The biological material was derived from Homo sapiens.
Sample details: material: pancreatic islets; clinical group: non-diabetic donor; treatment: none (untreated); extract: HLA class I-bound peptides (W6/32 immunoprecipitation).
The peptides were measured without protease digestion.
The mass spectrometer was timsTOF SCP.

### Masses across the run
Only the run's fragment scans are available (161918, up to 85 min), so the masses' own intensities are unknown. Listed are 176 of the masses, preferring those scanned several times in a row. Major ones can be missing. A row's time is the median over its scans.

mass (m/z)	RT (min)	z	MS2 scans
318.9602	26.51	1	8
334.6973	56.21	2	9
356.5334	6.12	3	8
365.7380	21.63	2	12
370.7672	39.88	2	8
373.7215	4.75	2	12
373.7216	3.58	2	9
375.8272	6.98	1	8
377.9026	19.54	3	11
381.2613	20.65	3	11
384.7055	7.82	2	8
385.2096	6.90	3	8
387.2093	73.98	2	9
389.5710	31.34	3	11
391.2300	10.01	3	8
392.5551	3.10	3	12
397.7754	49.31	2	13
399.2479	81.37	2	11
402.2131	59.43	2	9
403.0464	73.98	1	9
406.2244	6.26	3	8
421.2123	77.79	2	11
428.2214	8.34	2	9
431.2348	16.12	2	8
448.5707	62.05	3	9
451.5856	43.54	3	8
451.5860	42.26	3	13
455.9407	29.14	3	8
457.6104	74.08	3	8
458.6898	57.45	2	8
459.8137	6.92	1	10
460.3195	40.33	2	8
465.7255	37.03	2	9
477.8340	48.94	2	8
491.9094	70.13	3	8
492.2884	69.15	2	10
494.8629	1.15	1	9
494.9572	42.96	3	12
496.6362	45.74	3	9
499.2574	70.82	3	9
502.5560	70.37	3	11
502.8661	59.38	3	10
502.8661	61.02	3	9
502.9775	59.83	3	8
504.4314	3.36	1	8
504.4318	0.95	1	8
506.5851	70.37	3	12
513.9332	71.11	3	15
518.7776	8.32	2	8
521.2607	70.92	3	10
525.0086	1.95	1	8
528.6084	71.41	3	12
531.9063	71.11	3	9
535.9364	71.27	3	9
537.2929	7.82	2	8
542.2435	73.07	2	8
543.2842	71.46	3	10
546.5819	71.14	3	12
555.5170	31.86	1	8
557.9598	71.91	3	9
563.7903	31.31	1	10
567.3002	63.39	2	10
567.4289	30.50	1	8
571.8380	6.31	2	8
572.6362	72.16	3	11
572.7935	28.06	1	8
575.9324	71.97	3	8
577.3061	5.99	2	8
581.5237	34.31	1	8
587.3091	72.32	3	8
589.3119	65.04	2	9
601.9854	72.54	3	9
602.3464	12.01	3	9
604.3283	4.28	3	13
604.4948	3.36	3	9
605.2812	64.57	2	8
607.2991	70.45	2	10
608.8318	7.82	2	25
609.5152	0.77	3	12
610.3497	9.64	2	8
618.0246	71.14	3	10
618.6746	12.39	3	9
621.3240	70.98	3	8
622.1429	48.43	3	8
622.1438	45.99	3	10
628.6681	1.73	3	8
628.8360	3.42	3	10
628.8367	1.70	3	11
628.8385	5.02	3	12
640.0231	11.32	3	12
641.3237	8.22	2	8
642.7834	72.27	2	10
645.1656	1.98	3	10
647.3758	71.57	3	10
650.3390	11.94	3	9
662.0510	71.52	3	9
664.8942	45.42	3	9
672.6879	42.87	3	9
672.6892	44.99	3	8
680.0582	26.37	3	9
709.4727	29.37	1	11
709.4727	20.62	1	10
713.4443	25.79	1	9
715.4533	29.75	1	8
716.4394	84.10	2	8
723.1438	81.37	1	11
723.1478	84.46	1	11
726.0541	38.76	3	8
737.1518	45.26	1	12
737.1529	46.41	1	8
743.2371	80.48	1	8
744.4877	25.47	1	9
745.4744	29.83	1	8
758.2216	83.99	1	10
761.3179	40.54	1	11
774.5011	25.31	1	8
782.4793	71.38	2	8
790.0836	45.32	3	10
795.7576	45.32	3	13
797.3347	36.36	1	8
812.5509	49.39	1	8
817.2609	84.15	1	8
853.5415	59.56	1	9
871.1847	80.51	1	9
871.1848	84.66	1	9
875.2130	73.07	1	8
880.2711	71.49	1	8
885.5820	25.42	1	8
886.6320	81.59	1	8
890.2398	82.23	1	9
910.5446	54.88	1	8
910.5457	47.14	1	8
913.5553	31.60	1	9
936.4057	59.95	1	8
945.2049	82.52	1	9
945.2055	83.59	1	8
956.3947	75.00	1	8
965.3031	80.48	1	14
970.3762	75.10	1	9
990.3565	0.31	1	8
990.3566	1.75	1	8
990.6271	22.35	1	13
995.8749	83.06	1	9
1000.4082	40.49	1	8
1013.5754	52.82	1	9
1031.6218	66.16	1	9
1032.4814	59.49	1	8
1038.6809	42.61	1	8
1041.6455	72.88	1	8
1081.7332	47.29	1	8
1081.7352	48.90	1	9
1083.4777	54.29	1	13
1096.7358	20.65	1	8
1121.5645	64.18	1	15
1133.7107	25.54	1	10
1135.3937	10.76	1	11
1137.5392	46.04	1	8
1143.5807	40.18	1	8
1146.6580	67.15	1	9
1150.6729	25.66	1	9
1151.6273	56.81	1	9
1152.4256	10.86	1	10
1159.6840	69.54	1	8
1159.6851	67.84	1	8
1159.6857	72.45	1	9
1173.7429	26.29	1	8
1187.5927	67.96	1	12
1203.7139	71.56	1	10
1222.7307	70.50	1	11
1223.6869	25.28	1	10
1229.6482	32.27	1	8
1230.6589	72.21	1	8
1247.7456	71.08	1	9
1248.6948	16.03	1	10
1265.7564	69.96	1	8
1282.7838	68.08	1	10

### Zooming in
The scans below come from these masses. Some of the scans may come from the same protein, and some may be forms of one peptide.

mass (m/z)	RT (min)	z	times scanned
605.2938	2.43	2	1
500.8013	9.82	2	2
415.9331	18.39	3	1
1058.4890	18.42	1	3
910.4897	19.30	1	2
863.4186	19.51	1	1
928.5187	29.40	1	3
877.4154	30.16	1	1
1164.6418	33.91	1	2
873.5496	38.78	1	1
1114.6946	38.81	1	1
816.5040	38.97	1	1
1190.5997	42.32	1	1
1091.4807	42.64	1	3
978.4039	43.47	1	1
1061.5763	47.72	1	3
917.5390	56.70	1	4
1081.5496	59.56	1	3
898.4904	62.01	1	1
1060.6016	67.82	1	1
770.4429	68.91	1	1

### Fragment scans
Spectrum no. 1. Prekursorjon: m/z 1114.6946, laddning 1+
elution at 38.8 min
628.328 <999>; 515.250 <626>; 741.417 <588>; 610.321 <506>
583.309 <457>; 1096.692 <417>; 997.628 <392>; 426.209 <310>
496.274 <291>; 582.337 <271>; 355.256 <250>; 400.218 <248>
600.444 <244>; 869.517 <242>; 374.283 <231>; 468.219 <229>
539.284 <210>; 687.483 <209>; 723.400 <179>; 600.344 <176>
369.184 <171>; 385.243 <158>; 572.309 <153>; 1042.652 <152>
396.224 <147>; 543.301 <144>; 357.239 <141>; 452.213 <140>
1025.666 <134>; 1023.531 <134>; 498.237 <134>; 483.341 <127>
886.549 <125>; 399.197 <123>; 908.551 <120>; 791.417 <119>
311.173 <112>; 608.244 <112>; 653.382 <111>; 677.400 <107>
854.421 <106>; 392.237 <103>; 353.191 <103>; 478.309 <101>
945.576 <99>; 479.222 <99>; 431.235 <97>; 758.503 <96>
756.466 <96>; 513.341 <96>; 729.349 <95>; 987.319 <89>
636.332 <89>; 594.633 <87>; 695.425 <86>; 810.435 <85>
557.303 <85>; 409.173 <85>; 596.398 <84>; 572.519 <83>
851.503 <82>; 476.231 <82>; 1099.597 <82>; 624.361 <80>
Peak labels:
374.28	y3
385.24	ASLL internal
515.25	b6
600.34	a7
600.44	y5
610.32	b7-18
628.33	b7
687.48	y6
723.40	b8-18
741.42	b8
758.50	y7
851.50	b9-18
869.52	b9
997.63	b10
1096.69	precursor-18
Call: GLADASLLKKV, 99%
Protein: Ataxin-10 (ATXN10, Q9UBB4)

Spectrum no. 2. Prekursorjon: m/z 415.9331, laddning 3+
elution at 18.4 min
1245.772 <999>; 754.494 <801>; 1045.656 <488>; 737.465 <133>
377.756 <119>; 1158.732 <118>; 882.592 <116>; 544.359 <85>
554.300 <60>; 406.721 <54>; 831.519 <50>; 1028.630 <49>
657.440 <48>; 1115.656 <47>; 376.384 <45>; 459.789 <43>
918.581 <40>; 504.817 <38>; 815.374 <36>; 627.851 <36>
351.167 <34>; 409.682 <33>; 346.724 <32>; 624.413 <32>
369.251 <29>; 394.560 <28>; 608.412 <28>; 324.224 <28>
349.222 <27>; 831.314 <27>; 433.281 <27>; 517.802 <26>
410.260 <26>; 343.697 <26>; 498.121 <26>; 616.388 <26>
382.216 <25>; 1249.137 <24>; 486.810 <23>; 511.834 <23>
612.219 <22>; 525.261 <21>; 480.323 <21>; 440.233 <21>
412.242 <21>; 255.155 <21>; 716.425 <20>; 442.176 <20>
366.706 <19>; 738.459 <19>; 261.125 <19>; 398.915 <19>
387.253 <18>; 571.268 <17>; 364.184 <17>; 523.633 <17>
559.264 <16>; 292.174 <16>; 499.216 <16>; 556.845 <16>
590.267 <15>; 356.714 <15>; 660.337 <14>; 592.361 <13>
Peak labels:
324.22	PIL internal
349.22	y8^3
364.18	b3
377.76	y6^2
410.26	precursor-17^3
433.28	y7-17^2
480.32	PILR internal
544.36	y4
657.44	y5
737.47	y6-17
738.46	y6-17 isotope
754.49	y6
882.59	y7
1028.63	y8-17
1045.66	y8
1158.73	y9
1245.77	precursor
Call: SLYKPILRQK, 99%
Protein: Ribosome biogenesis protein BMS1 homolog (BMS1, Q14692)

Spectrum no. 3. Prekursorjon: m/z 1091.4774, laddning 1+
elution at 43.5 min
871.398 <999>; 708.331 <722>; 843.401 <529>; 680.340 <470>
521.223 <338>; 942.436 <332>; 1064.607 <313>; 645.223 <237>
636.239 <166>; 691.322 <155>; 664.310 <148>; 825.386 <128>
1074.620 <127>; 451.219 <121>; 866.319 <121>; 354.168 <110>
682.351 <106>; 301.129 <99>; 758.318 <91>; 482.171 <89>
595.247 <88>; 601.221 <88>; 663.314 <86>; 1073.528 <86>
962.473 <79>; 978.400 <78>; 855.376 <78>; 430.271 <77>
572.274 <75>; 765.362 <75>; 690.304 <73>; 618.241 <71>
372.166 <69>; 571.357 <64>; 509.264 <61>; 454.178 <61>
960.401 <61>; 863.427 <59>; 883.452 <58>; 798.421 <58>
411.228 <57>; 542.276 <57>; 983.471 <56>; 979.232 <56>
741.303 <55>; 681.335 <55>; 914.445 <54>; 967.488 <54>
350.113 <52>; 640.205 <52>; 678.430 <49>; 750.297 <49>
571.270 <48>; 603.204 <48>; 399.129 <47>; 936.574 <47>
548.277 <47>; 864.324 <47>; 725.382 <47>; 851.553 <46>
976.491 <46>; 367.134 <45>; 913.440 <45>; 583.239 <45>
Peak labels:
367.13	NDH internal
372.17	HYA internal
482.17	DNDH internal
521.22	y4
571.27	b5
618.24	y5-18
636.24	y5
680.34	a6
681.34	a6 isotope
690.30	b6-18
691.32	b6-17
708.33	b6
750.30	y6
843.40	a7
871.40	b7
914.45	a8
942.44	b8
960.40	y8-18
978.40	y8
Call: LLDNDHYAM, 99%
Protein: Lon protease homolog 2, peroxisomal (LONP2, Q86WA8)

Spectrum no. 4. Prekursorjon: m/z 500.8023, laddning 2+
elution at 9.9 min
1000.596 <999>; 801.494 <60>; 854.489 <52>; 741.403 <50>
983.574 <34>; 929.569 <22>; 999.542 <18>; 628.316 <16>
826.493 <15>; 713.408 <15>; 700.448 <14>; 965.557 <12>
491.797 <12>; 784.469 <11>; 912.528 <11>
Peak labels:
491.80	precursor-18^2
628.32	b6
700.45	y6
713.41	a7
741.40	b7
784.47	y7-17
801.49	y7
826.49	a8
854.49	b8
912.53	y8-17
929.57	y8
1000.60	precursor
Call: AQTGRNLLK, 99%
Protein: V-type proton ATPase subunit D (ATP6V1D, Q9Y5K8)

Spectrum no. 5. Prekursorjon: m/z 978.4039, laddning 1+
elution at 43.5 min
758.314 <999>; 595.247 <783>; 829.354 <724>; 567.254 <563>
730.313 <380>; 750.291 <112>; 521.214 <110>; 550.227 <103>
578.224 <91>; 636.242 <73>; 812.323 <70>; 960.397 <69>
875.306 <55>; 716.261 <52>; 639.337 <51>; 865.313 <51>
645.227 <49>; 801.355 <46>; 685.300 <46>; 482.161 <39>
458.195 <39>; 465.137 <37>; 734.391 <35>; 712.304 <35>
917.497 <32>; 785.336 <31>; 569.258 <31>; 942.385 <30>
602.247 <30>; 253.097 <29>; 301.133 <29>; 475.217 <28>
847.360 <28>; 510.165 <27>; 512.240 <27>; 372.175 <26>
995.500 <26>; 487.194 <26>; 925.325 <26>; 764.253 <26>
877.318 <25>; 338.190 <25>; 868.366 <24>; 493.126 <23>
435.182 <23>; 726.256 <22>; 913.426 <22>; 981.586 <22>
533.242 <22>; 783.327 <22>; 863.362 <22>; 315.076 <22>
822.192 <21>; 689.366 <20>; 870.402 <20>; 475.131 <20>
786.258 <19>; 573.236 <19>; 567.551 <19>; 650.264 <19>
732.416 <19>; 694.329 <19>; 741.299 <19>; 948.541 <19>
Against scan 3, this peptide measures about 113.07 Da lighter. Recurring here: scan 3's y4, y5 and y6. Shifted by that mass: scan 3's b5 to 458.20 (b4 here), b6 to 595.25 (b5 here), b7 to 758.31 (b6 here), b8 to 829.35 (b7 here), y8 to 865.31 (y7 here).
Peak labels:
253.10	DH internal
301.13	HY internal
458.20	b4
482.16	DNDH internal
487.19	DHYA internal
521.21	y4
567.25	a5
578.22	b5-17
595.25	b5
636.24	y5
730.31	a6
741.30	b6-17
750.29	y6
758.31	b6
801.36	a7
812.32	b7-17
829.35	b7
865.31	y7
960.40	precursor-18
Call: LDNDHYAM, 99%
Protein: Lon protease homolog 2, peroxisomal (LONP2, Q86WA8)

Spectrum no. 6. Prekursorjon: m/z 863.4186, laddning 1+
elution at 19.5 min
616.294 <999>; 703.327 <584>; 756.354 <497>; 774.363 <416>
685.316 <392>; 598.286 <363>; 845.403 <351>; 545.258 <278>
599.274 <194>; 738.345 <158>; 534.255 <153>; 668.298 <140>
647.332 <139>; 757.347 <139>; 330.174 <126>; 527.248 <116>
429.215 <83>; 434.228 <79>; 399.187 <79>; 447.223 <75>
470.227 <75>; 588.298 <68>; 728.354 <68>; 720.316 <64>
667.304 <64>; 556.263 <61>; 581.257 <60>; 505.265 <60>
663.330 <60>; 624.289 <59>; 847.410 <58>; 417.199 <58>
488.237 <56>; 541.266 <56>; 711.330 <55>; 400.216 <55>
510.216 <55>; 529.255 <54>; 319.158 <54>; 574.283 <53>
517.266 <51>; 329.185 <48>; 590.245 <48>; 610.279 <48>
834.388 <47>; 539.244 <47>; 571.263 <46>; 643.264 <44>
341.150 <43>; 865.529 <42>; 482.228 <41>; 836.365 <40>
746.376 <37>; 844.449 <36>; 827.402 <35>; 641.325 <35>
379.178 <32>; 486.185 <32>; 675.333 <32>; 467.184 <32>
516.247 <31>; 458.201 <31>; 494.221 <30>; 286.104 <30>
Peak labels:
319.16	y4
329.19	LSQ internal
399.19	b4-18
400.22	LSQA internal
417.20	b4
429.22	y5-18
447.22	y5
516.25	y6-18
517.27	a5
527.25	b5-18
534.26	y6
545.26	b5
588.30	a6
598.29	b6-18
599.27	b6-17
616.29	b6
647.33	y7
675.33	a7
685.32	b7-18
703.33	b7
746.38	a8
756.35	b8-18
757.35	b8-17
774.36	b8
845.40	precursor-18
Call: SELSQASAA, 99%
Protein: RNA-binding protein 4B (RBM4B, Q9BQ04) (or a close relative)

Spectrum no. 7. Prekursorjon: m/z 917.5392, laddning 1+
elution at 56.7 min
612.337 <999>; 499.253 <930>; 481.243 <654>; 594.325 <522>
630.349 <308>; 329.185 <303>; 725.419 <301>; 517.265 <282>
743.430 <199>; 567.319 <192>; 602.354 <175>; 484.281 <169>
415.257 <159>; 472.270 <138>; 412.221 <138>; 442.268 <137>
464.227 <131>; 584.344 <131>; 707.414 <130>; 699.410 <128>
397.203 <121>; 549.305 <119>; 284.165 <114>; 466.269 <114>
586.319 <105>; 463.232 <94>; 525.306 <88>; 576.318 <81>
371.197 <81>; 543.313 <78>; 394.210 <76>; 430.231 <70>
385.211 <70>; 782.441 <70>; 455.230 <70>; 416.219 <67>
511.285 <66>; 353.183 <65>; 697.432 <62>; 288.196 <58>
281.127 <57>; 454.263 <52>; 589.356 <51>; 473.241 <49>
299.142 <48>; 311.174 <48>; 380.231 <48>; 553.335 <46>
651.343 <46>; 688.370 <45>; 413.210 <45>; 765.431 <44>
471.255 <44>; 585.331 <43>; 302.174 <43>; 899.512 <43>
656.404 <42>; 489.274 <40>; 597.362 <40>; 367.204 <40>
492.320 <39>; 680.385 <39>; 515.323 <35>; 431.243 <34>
Peak labels:
284.17	STI-18 internal
288.20	y3
302.17	STI internal
329.19	b3
415.26	STIL internal
416.22	b4
430.23	LQST internal
489.27	a5
499.25	b5-18
517.27	b5
589.36	y6
602.35	a6
612.34	b6-18
630.35	b6
699.41	y7-18
725.42	b7-18
743.43	b7
782.44	b8-18
899.51	precursor-18
Call: SLQSTILGV, 99%
Protein: Lon protease homolog 2, peroxisomal (LONP2, Q86WA8)

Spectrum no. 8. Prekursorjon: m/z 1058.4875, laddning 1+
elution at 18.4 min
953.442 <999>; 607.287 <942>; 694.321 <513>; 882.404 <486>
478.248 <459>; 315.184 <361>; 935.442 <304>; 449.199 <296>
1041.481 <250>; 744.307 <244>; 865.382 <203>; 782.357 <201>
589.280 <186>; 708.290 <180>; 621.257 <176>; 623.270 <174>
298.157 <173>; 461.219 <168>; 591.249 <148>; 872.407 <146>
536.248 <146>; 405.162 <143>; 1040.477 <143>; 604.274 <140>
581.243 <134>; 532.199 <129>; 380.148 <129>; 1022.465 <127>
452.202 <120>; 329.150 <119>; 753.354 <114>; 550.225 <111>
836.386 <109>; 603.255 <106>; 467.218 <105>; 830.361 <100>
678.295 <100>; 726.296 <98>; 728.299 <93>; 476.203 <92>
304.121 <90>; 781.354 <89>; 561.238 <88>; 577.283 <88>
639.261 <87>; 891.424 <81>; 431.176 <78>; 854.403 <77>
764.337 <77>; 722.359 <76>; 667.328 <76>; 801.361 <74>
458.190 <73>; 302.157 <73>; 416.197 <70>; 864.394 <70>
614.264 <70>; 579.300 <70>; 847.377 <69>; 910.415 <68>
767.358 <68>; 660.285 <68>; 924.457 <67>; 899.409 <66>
Peak labels:
304.12	ESS internal
315.18	b2
380.15	YES internal
405.16	ESST internal
452.20	y5
478.25	b3
579.30	a4
581.24	y6
589.28	b4-18
607.29	b4
694.32	b5
726.30	y7-18
744.31	y7
753.35	a6
764.34	b6-17
781.35	b6
854.40	y8-18
864.39	b7-18
865.38	b7-17
872.41	y8
882.40	b7
935.44	b8-18
953.44	b8
1040.48	precursor-18
Call: WKYESSTAS, 99%
Protein: Small ribosomal subunit protein uS15 (RPS13, P62277)

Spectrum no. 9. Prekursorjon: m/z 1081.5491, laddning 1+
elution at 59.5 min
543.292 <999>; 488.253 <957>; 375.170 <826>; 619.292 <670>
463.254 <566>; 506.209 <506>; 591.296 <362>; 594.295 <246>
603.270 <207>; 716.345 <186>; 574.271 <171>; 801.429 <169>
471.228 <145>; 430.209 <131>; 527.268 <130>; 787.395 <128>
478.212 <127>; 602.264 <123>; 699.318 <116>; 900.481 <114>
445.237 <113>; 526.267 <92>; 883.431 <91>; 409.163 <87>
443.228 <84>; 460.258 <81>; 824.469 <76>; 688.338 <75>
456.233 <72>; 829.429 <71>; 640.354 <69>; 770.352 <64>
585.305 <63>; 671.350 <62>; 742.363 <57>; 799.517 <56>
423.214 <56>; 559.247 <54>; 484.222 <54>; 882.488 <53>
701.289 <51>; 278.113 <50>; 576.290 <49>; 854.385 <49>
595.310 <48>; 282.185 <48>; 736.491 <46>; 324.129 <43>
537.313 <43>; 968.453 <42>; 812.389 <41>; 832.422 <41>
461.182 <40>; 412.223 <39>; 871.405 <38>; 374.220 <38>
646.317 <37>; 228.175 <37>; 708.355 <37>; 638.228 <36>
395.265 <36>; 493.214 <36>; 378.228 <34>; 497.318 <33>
Peak labels:
282.19	PLA internal
375.17	PYN internal
456.23	NMPL internal
460.26	a4
463.25	y4
471.23	b4-17
488.25	b4
506.21	PYNM internal
591.30	a5
594.30	y5
602.26	b5-17
619.29	b5
699.32	b6-17
708.36	y6
716.35	b6
801.43	a7
812.39	b7-17
829.43	b7
854.39	y7-17
871.41	y7
883.43	b8-17
900.48	b8
968.45	y8
Call: LPYNMPLAY, 99%
Protein: Transmembrane channel-like protein 6 (TMC6, Q7Z403)

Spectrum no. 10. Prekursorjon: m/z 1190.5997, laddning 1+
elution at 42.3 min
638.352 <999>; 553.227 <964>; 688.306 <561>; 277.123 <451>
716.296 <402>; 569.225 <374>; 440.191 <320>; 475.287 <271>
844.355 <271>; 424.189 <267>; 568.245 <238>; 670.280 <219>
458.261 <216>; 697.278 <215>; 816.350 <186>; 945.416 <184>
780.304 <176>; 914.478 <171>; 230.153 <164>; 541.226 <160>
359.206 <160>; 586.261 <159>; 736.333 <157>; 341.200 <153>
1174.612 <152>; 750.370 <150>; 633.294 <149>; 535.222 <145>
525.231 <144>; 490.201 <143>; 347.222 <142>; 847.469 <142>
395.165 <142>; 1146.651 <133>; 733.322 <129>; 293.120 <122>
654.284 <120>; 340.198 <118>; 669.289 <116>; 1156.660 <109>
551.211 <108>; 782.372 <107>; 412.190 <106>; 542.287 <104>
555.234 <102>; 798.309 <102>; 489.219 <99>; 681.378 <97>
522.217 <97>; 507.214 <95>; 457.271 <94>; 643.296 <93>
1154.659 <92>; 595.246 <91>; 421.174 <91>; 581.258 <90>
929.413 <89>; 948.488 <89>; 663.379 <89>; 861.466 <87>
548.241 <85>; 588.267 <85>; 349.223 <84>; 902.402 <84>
Peak labels:
277.12	b2
347.22	y3
421.17	EYQ internal
424.19	b3
457.27	y4-18
458.26	y4-17
475.29	y4
522.22	EYQT internal
525.23	a4
535.22	b4-18
553.23	b4
568.25	FEYQ internal
569.23	EFEY internal
638.35	y5
688.31	a5
716.30	b5
750.37	y6-17
816.35	a6
844.36	b6
914.48	y7
945.42	b7
Call: FEFEYQTKV, 90%
Protein: Asparagine synthetase [glutamine-hydrolyzing] (ASNS, P08243)

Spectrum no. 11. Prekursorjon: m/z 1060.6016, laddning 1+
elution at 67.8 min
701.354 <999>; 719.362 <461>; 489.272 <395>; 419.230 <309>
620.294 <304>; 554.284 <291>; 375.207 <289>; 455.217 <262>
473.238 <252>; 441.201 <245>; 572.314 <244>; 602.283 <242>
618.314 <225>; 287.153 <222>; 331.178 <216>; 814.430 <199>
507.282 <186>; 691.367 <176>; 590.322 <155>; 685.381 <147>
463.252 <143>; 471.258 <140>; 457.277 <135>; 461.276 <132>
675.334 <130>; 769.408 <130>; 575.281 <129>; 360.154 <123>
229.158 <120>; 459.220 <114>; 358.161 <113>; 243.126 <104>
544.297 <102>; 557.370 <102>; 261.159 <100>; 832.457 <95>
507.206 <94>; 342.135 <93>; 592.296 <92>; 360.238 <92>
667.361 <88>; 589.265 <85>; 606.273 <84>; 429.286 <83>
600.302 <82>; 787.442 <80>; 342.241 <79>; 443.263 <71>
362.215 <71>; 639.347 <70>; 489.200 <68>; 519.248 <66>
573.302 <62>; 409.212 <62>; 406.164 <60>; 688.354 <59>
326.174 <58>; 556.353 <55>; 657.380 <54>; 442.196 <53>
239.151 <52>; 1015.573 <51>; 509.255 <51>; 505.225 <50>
Peak labels:
229.16	y2
261.16	b2
342.24	y3
358.16	VEE internal
360.24	b3
461.28	a4
471.26	b4-18
489.27	b4
572.31	y5
590.32	a5
600.30	b5-18
618.31	b5
691.37	a6
701.35	y6
719.36	b6
814.43	b7-18
832.46	b7
Call: FIVEETLPL, 99%
Protein: Zinc finger protein 460 (ZNF460, Q14592)

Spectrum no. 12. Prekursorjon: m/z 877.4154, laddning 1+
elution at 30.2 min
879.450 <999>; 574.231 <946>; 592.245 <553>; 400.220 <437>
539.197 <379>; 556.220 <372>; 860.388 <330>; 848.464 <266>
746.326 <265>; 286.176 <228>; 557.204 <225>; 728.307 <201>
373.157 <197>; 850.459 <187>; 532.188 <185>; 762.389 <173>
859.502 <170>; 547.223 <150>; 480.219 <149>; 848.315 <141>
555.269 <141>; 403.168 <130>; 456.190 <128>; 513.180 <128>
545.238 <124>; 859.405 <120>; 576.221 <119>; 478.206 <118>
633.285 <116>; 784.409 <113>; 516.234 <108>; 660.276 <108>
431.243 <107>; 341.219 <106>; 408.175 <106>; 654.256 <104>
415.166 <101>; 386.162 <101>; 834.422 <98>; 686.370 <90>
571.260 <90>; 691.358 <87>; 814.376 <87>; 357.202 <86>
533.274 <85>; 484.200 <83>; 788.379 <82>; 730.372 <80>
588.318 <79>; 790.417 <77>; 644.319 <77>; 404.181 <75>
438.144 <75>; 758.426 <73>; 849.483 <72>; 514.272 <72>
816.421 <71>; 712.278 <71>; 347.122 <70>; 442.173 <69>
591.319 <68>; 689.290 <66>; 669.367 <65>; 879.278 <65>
Peak labels:
286.18	y3
373.16	b4-18
400.22	y4
404.18	TTSN internal
478.21	b5
571.26	y6-17
574.23	b6-18
588.32	y6
592.25	b6
689.29	b7
728.31	b8-18
746.33	b8
859.41	precursor-18
860.39	precursor-17
Call: GMTTSNPGL, 70%; alternatively DKM[Oxidation]NSPGL, 25%
Protein: Zinc finger MIZ domain-containing protein 1 (ZMIZ1, Q9ULJ6), if the peptide is right

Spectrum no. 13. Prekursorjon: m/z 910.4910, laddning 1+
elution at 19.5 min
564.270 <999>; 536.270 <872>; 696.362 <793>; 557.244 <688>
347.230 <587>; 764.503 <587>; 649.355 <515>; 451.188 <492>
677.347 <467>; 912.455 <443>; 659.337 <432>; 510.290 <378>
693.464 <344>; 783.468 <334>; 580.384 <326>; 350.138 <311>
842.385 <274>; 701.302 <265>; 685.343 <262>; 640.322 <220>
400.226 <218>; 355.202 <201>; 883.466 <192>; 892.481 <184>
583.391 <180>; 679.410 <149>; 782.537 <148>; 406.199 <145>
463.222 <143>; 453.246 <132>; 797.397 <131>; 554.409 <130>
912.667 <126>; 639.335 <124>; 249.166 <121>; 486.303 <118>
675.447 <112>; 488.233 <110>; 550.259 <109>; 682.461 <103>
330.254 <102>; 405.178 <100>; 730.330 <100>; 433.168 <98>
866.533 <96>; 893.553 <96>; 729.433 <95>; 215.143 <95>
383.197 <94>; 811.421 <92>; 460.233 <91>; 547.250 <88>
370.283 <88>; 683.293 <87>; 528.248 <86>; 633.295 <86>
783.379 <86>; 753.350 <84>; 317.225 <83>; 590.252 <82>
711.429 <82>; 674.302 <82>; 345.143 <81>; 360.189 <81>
Peak labels:
215.14	b2
347.23	y3
350.14	GEY internal
383.20	b4-18
406.20	EYI internal
451.19	TGEY internal
463.22	GEYI internal
510.29	y4
536.27	a5
564.27	b5
639.34	y5
649.36	a6
659.34	b6-18
677.35	b6
696.36	y6
797.40	y7
892.48	precursor-18
Call: LTGEYISK, 99%
Protein: Actin-binding LIM protein 1 (ABLIM1, O14639) (or a close relative)

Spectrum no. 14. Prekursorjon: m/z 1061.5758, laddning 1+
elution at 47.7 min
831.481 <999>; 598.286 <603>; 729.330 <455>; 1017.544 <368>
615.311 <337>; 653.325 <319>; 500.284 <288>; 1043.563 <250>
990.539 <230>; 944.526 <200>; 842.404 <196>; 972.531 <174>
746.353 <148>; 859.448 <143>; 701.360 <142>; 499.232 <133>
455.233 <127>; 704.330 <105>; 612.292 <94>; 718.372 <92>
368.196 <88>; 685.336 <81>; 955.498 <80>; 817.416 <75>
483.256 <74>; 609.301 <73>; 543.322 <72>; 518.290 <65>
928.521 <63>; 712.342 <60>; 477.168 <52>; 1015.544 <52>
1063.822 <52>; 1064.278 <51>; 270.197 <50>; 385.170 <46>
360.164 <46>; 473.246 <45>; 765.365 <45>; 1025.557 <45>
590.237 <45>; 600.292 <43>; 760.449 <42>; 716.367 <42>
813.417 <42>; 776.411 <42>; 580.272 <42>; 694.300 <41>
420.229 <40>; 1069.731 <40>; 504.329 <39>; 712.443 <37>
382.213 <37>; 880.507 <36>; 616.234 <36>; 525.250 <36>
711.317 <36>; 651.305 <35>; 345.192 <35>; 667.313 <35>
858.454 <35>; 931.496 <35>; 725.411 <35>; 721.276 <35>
Peak labels:
270.20	IR internal
360.16	DML internal
473.25	DMLL internal
483.26	b4-17
500.28	b4
598.29	b5-17
615.31	b5
701.36	y6-17
729.33	b6-17
746.35	b6
831.48	y7
842.40	b7-17
859.45	b7
944.53	a8
955.50	b8-17
972.53	b8
1043.56	precursor-18
Call: TEIRDMLLA, 99%
Protein: Putative ribosomal protein uL10-like (RPLP0P6, Q8NHW5) (or a close relative)

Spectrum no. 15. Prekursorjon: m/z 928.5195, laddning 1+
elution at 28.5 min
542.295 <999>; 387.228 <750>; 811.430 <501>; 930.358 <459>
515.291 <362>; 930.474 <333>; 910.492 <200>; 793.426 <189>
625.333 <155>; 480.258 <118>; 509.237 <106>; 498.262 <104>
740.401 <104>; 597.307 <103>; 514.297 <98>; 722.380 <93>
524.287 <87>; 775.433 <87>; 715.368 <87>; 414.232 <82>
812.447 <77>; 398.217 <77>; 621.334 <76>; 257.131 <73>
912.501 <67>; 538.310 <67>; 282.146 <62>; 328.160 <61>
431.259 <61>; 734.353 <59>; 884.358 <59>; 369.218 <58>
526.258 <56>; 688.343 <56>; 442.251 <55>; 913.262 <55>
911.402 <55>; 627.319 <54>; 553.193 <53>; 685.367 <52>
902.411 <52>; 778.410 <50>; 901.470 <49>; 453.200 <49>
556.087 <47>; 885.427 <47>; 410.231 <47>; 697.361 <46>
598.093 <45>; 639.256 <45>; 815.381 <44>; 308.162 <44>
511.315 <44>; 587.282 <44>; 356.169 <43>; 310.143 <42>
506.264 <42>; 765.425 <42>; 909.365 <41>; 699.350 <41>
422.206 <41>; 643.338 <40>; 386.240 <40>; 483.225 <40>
Peak labels:
328.16	AQQ internal
369.22	y4-18
386.24	a4
387.23	y4
414.23	b4
498.26	y5-17
514.30	a5
515.29	y5
524.29	b5-18
542.30	b5
621.33	b6-18
625.33	y6-18
643.34	y6
697.36	y7-17
722.38	b7-18
740.40	b7
793.43	b8-18
811.43	b8
812.45	b8 isotope
910.49	precursor-18
Call: TLAQQPTAV, 99%
Protein: Nuclear transcription factor Y subunit gamma (NFYC, Q13952)

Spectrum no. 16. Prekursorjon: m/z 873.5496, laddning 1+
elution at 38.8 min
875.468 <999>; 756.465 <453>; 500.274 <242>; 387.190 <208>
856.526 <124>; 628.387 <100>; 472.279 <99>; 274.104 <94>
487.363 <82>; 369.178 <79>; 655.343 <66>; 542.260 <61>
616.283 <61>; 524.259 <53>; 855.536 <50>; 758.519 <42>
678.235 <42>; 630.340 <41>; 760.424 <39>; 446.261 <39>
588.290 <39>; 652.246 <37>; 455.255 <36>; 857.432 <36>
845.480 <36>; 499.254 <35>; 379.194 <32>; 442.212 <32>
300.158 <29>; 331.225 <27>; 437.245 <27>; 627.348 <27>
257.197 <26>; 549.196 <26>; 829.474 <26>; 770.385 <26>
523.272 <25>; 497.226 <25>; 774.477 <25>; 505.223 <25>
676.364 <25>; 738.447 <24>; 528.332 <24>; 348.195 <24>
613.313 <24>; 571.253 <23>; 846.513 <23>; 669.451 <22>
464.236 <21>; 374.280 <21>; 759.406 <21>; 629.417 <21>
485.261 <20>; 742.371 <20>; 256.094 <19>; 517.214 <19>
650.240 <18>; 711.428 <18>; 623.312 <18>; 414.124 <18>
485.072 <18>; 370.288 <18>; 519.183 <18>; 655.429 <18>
Relative to scan 1, the neutral mass is about 241.14 Da lighter. Shared peaks include scan 1's y3 and y7. Moved by the same mass: scan 1's b6 to 274.10 (b3 here), b7 to 387.19 (b4 here), b8 to 500.27 (b5 here), b10 to 756.47 (b7 here).
Peak labels:
274.10	b3
369.18	b4-18
370.29	LKK internal
374.28	y3
387.19	b4
472.28	a5
487.36	y4
500.27	b5
756.47	b7
758.52	y7
855.54	precursor-18
856.53	precursor-17
Call: DASLLKKV, 99%
Protein: Ataxin-10 (ATXN10, Q9UBB4)

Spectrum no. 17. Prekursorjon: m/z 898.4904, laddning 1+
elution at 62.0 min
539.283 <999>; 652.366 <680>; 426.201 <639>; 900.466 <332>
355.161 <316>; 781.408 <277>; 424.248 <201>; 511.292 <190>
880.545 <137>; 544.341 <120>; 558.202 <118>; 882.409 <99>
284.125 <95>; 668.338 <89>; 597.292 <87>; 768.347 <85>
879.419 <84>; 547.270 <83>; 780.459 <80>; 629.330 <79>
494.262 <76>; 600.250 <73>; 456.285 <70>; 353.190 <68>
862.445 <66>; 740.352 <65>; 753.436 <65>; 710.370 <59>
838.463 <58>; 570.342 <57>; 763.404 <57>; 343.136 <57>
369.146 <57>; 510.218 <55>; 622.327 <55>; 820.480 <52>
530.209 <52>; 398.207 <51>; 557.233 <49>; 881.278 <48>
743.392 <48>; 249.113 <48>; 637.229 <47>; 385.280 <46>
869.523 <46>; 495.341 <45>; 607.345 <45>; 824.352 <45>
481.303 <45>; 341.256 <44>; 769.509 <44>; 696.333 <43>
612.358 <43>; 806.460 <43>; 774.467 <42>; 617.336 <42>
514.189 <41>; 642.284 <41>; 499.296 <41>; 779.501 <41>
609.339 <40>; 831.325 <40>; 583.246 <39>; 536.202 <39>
Peak labels:
284.13	b3
355.16	b4
398.21	a5
426.20	b5
511.29	a6
539.28	b6
544.34	y5
652.37	b7
763.40	b8-18
781.41	b8
Call: DPAAALLEV, 95%; alternatively PQEALLEV, 5%
Protein: Lon protease homolog 2, peroxisomal (LONP2, Q86WA8)

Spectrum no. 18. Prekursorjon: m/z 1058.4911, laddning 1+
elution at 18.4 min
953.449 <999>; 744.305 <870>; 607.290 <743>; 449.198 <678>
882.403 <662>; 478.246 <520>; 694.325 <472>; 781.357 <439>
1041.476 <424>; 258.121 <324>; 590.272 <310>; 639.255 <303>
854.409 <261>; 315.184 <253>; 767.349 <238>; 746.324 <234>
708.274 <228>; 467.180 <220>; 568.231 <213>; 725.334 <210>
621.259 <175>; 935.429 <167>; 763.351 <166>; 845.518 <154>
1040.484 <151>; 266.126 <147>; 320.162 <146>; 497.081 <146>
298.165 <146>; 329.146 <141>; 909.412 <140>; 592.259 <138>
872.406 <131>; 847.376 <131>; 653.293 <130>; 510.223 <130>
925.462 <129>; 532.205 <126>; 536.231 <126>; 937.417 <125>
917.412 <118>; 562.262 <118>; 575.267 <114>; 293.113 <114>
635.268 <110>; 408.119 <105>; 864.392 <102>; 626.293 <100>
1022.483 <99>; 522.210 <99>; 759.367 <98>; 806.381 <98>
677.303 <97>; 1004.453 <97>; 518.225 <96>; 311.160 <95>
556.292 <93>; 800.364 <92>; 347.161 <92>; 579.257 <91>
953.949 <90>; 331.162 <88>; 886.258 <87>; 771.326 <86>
The same precursor as scan 8 and at about the same time. The peaks in common include scan 8's b3, b4, b5, b6, b7, b8, y7 and y8.
Peak labels:
293.11	YE internal
315.18	b2
347.16	y4-18
467.18	YESS internal
478.25	b3
590.27	b4-17
607.29	b4
677.30	b5-17
694.33	b5
744.31	y7
763.35	b6-18
781.36	b6
854.41	y8-18
864.39	b7-18
872.41	y8
882.40	b7
935.43	b8-18
953.45	b8
1040.48	precursor-18
1041.48	precursor-17
Call: WKYESSTAS, 99%
Protein: Small ribosomal subunit protein uS15 (RPS13, P62277)

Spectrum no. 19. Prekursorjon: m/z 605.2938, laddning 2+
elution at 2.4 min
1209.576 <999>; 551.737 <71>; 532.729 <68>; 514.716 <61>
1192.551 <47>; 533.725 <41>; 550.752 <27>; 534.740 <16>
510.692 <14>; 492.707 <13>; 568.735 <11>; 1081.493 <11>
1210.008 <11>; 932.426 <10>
Peak labels:
532.73	y10-17^2
932.43	b9
1081.49	y10
1209.58	precursor
Call: KSNNSMAQAMK, 60%
Protein: Charged multivesicular body protein 2a (CHMP2A, O43633), if the peptide is right

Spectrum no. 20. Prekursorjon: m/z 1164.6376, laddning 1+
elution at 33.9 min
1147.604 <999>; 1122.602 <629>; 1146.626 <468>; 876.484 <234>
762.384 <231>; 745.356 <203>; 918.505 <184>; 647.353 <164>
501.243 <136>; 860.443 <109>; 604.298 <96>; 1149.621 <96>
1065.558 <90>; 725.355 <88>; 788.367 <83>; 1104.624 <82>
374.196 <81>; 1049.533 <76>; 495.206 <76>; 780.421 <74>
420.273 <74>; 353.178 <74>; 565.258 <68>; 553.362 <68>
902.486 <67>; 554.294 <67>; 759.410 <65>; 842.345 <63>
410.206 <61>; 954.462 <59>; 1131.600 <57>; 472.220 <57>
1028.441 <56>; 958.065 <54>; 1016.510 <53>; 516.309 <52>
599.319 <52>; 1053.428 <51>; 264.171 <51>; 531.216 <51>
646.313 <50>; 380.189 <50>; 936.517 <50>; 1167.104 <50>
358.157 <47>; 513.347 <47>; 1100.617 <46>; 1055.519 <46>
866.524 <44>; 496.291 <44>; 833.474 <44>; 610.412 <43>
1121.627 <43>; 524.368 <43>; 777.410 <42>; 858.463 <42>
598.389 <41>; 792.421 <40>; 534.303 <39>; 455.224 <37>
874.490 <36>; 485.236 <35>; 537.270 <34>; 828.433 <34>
Peak labels:
501.24	b4-17
516.31	y4
647.35	y5
745.36	b6-17
762.38	b6
918.51	b7
1146.63	precursor-18
1147.60	precursor-17
Call: FVRDMIREV, 99%
Protein: Large ribosomal subunit protein eL36 (RPL36, Q9Y3U8)

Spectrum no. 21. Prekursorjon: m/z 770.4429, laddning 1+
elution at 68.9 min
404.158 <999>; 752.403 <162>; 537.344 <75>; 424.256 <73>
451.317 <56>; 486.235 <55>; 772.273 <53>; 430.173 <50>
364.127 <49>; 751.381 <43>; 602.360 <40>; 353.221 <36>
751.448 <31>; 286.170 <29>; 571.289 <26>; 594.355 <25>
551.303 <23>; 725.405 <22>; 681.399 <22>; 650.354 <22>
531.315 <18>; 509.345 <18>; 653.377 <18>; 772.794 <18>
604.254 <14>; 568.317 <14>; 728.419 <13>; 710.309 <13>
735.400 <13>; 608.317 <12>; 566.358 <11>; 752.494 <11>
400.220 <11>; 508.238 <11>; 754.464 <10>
Peak labels:
353.22	b4
400.22	y5-18
424.26	b5
509.35	a6
531.32	y6
537.34	b6
594.36	b7
602.36	y7
681.40	b8
Call: PAALALGSA, 99%
Protein: Catechol O-methyltransferase domain-containing protein 1 (COMTD1, Q86VU5)

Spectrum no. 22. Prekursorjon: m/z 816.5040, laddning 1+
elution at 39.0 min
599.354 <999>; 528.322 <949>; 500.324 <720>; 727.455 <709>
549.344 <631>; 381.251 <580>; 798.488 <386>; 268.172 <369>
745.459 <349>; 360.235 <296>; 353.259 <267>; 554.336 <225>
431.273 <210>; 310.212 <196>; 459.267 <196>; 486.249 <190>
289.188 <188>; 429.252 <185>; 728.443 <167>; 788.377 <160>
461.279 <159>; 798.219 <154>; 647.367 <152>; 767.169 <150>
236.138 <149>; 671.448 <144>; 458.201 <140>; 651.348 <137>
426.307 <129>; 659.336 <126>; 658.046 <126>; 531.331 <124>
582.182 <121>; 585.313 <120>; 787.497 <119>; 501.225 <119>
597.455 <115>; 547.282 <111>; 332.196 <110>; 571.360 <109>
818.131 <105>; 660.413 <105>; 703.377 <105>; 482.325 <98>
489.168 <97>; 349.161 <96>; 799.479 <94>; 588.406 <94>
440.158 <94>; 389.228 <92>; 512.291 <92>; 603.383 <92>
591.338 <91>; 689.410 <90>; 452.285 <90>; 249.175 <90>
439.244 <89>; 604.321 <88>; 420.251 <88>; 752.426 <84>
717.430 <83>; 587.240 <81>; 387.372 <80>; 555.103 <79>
Peak labels:
268.17	b3
289.19	y3
310.21	PVL internal
332.20	LFA internal
353.26	a4
360.24	VLF internal
381.25	b4
431.27	VLFA internal
500.32	a5
528.32	b5
549.34	y5
571.36	a6
599.35	b6
727.46	b7
728.44	y7-17
745.46	y7
798.49	precursor-18
799.48	precursor-17
Call: APVLFAKA, 99%
Protein: Nuclear transcription factor Y subunit gamma (NFYC, Q13952)

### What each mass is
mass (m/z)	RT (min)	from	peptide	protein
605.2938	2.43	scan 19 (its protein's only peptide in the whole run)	KSNNSMAQAMK (uncertain)	CHMP2A, if the peptide is right (rests on one peptide)
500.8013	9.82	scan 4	AQTGRNLLK	ATP6V1D
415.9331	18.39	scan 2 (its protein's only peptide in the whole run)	SLYKPILRQK	BMS1 (rests on one peptide)
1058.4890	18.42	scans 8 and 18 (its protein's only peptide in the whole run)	WKYESSTAS	RPS13 (rests on one peptide)
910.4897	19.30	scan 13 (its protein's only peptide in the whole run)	LTGEYISK	ABLIM1 (or a close relative) (rests on one peptide)
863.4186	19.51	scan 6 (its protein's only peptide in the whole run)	SELSQASAA	RBM4B (or a close relative) (rests on one peptide)
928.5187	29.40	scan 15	TLAQQPTAV	NFYC
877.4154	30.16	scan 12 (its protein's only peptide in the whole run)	GMTTSNPGL (uncertain)	ZMIZ1, if the peptide is right (rests on one peptide)
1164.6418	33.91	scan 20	FVRDMIREV	RPL36
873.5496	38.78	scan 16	DASLLKKV	ATXN10
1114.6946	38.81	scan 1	GLADASLLKKV	ATXN10
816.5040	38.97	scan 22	APVLFAKA	NFYC
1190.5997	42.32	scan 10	FEFEYQTKV	ASNS
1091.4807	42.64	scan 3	LLDNDHYAM	LONP2
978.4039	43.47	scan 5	LDNDHYAM	LONP2
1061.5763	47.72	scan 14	TEIRDMLLA	RPLP0P6 (or a close relative)
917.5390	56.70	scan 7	SLQSTILGV	LONP2
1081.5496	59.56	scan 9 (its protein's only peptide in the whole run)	LPYNMPLAY	TMC6 (rests on one peptide)
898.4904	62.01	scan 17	DPAAALLEV	LONP2
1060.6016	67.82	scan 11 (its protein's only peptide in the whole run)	FIVEETLPL	ZNF460 (rests on one peptide)
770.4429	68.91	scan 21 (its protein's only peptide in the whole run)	PAALALGSA	COMTD1 (rests on one peptide)

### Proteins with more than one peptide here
- Scans 1 and 16: 2 peptides of Ataxin-10 (ATXN10, Q9UBB4). These scans cover residues 443-453 of its 475 residues.
- Scans 3, 5, 7 and 17: 4 peptides of Lon protease homolog 2, peroxisomal (LONP2, Q86WA8). These scans cover residues 51-59, 338-346 and 454-462 of its 852 residues.
- Scans 15 and 22: 2 peptides of Nuclear transcription factor Y subunit gamma (NFYC, Q13952). These scans cover residues 65-72 and 147-155 of its 458 residues.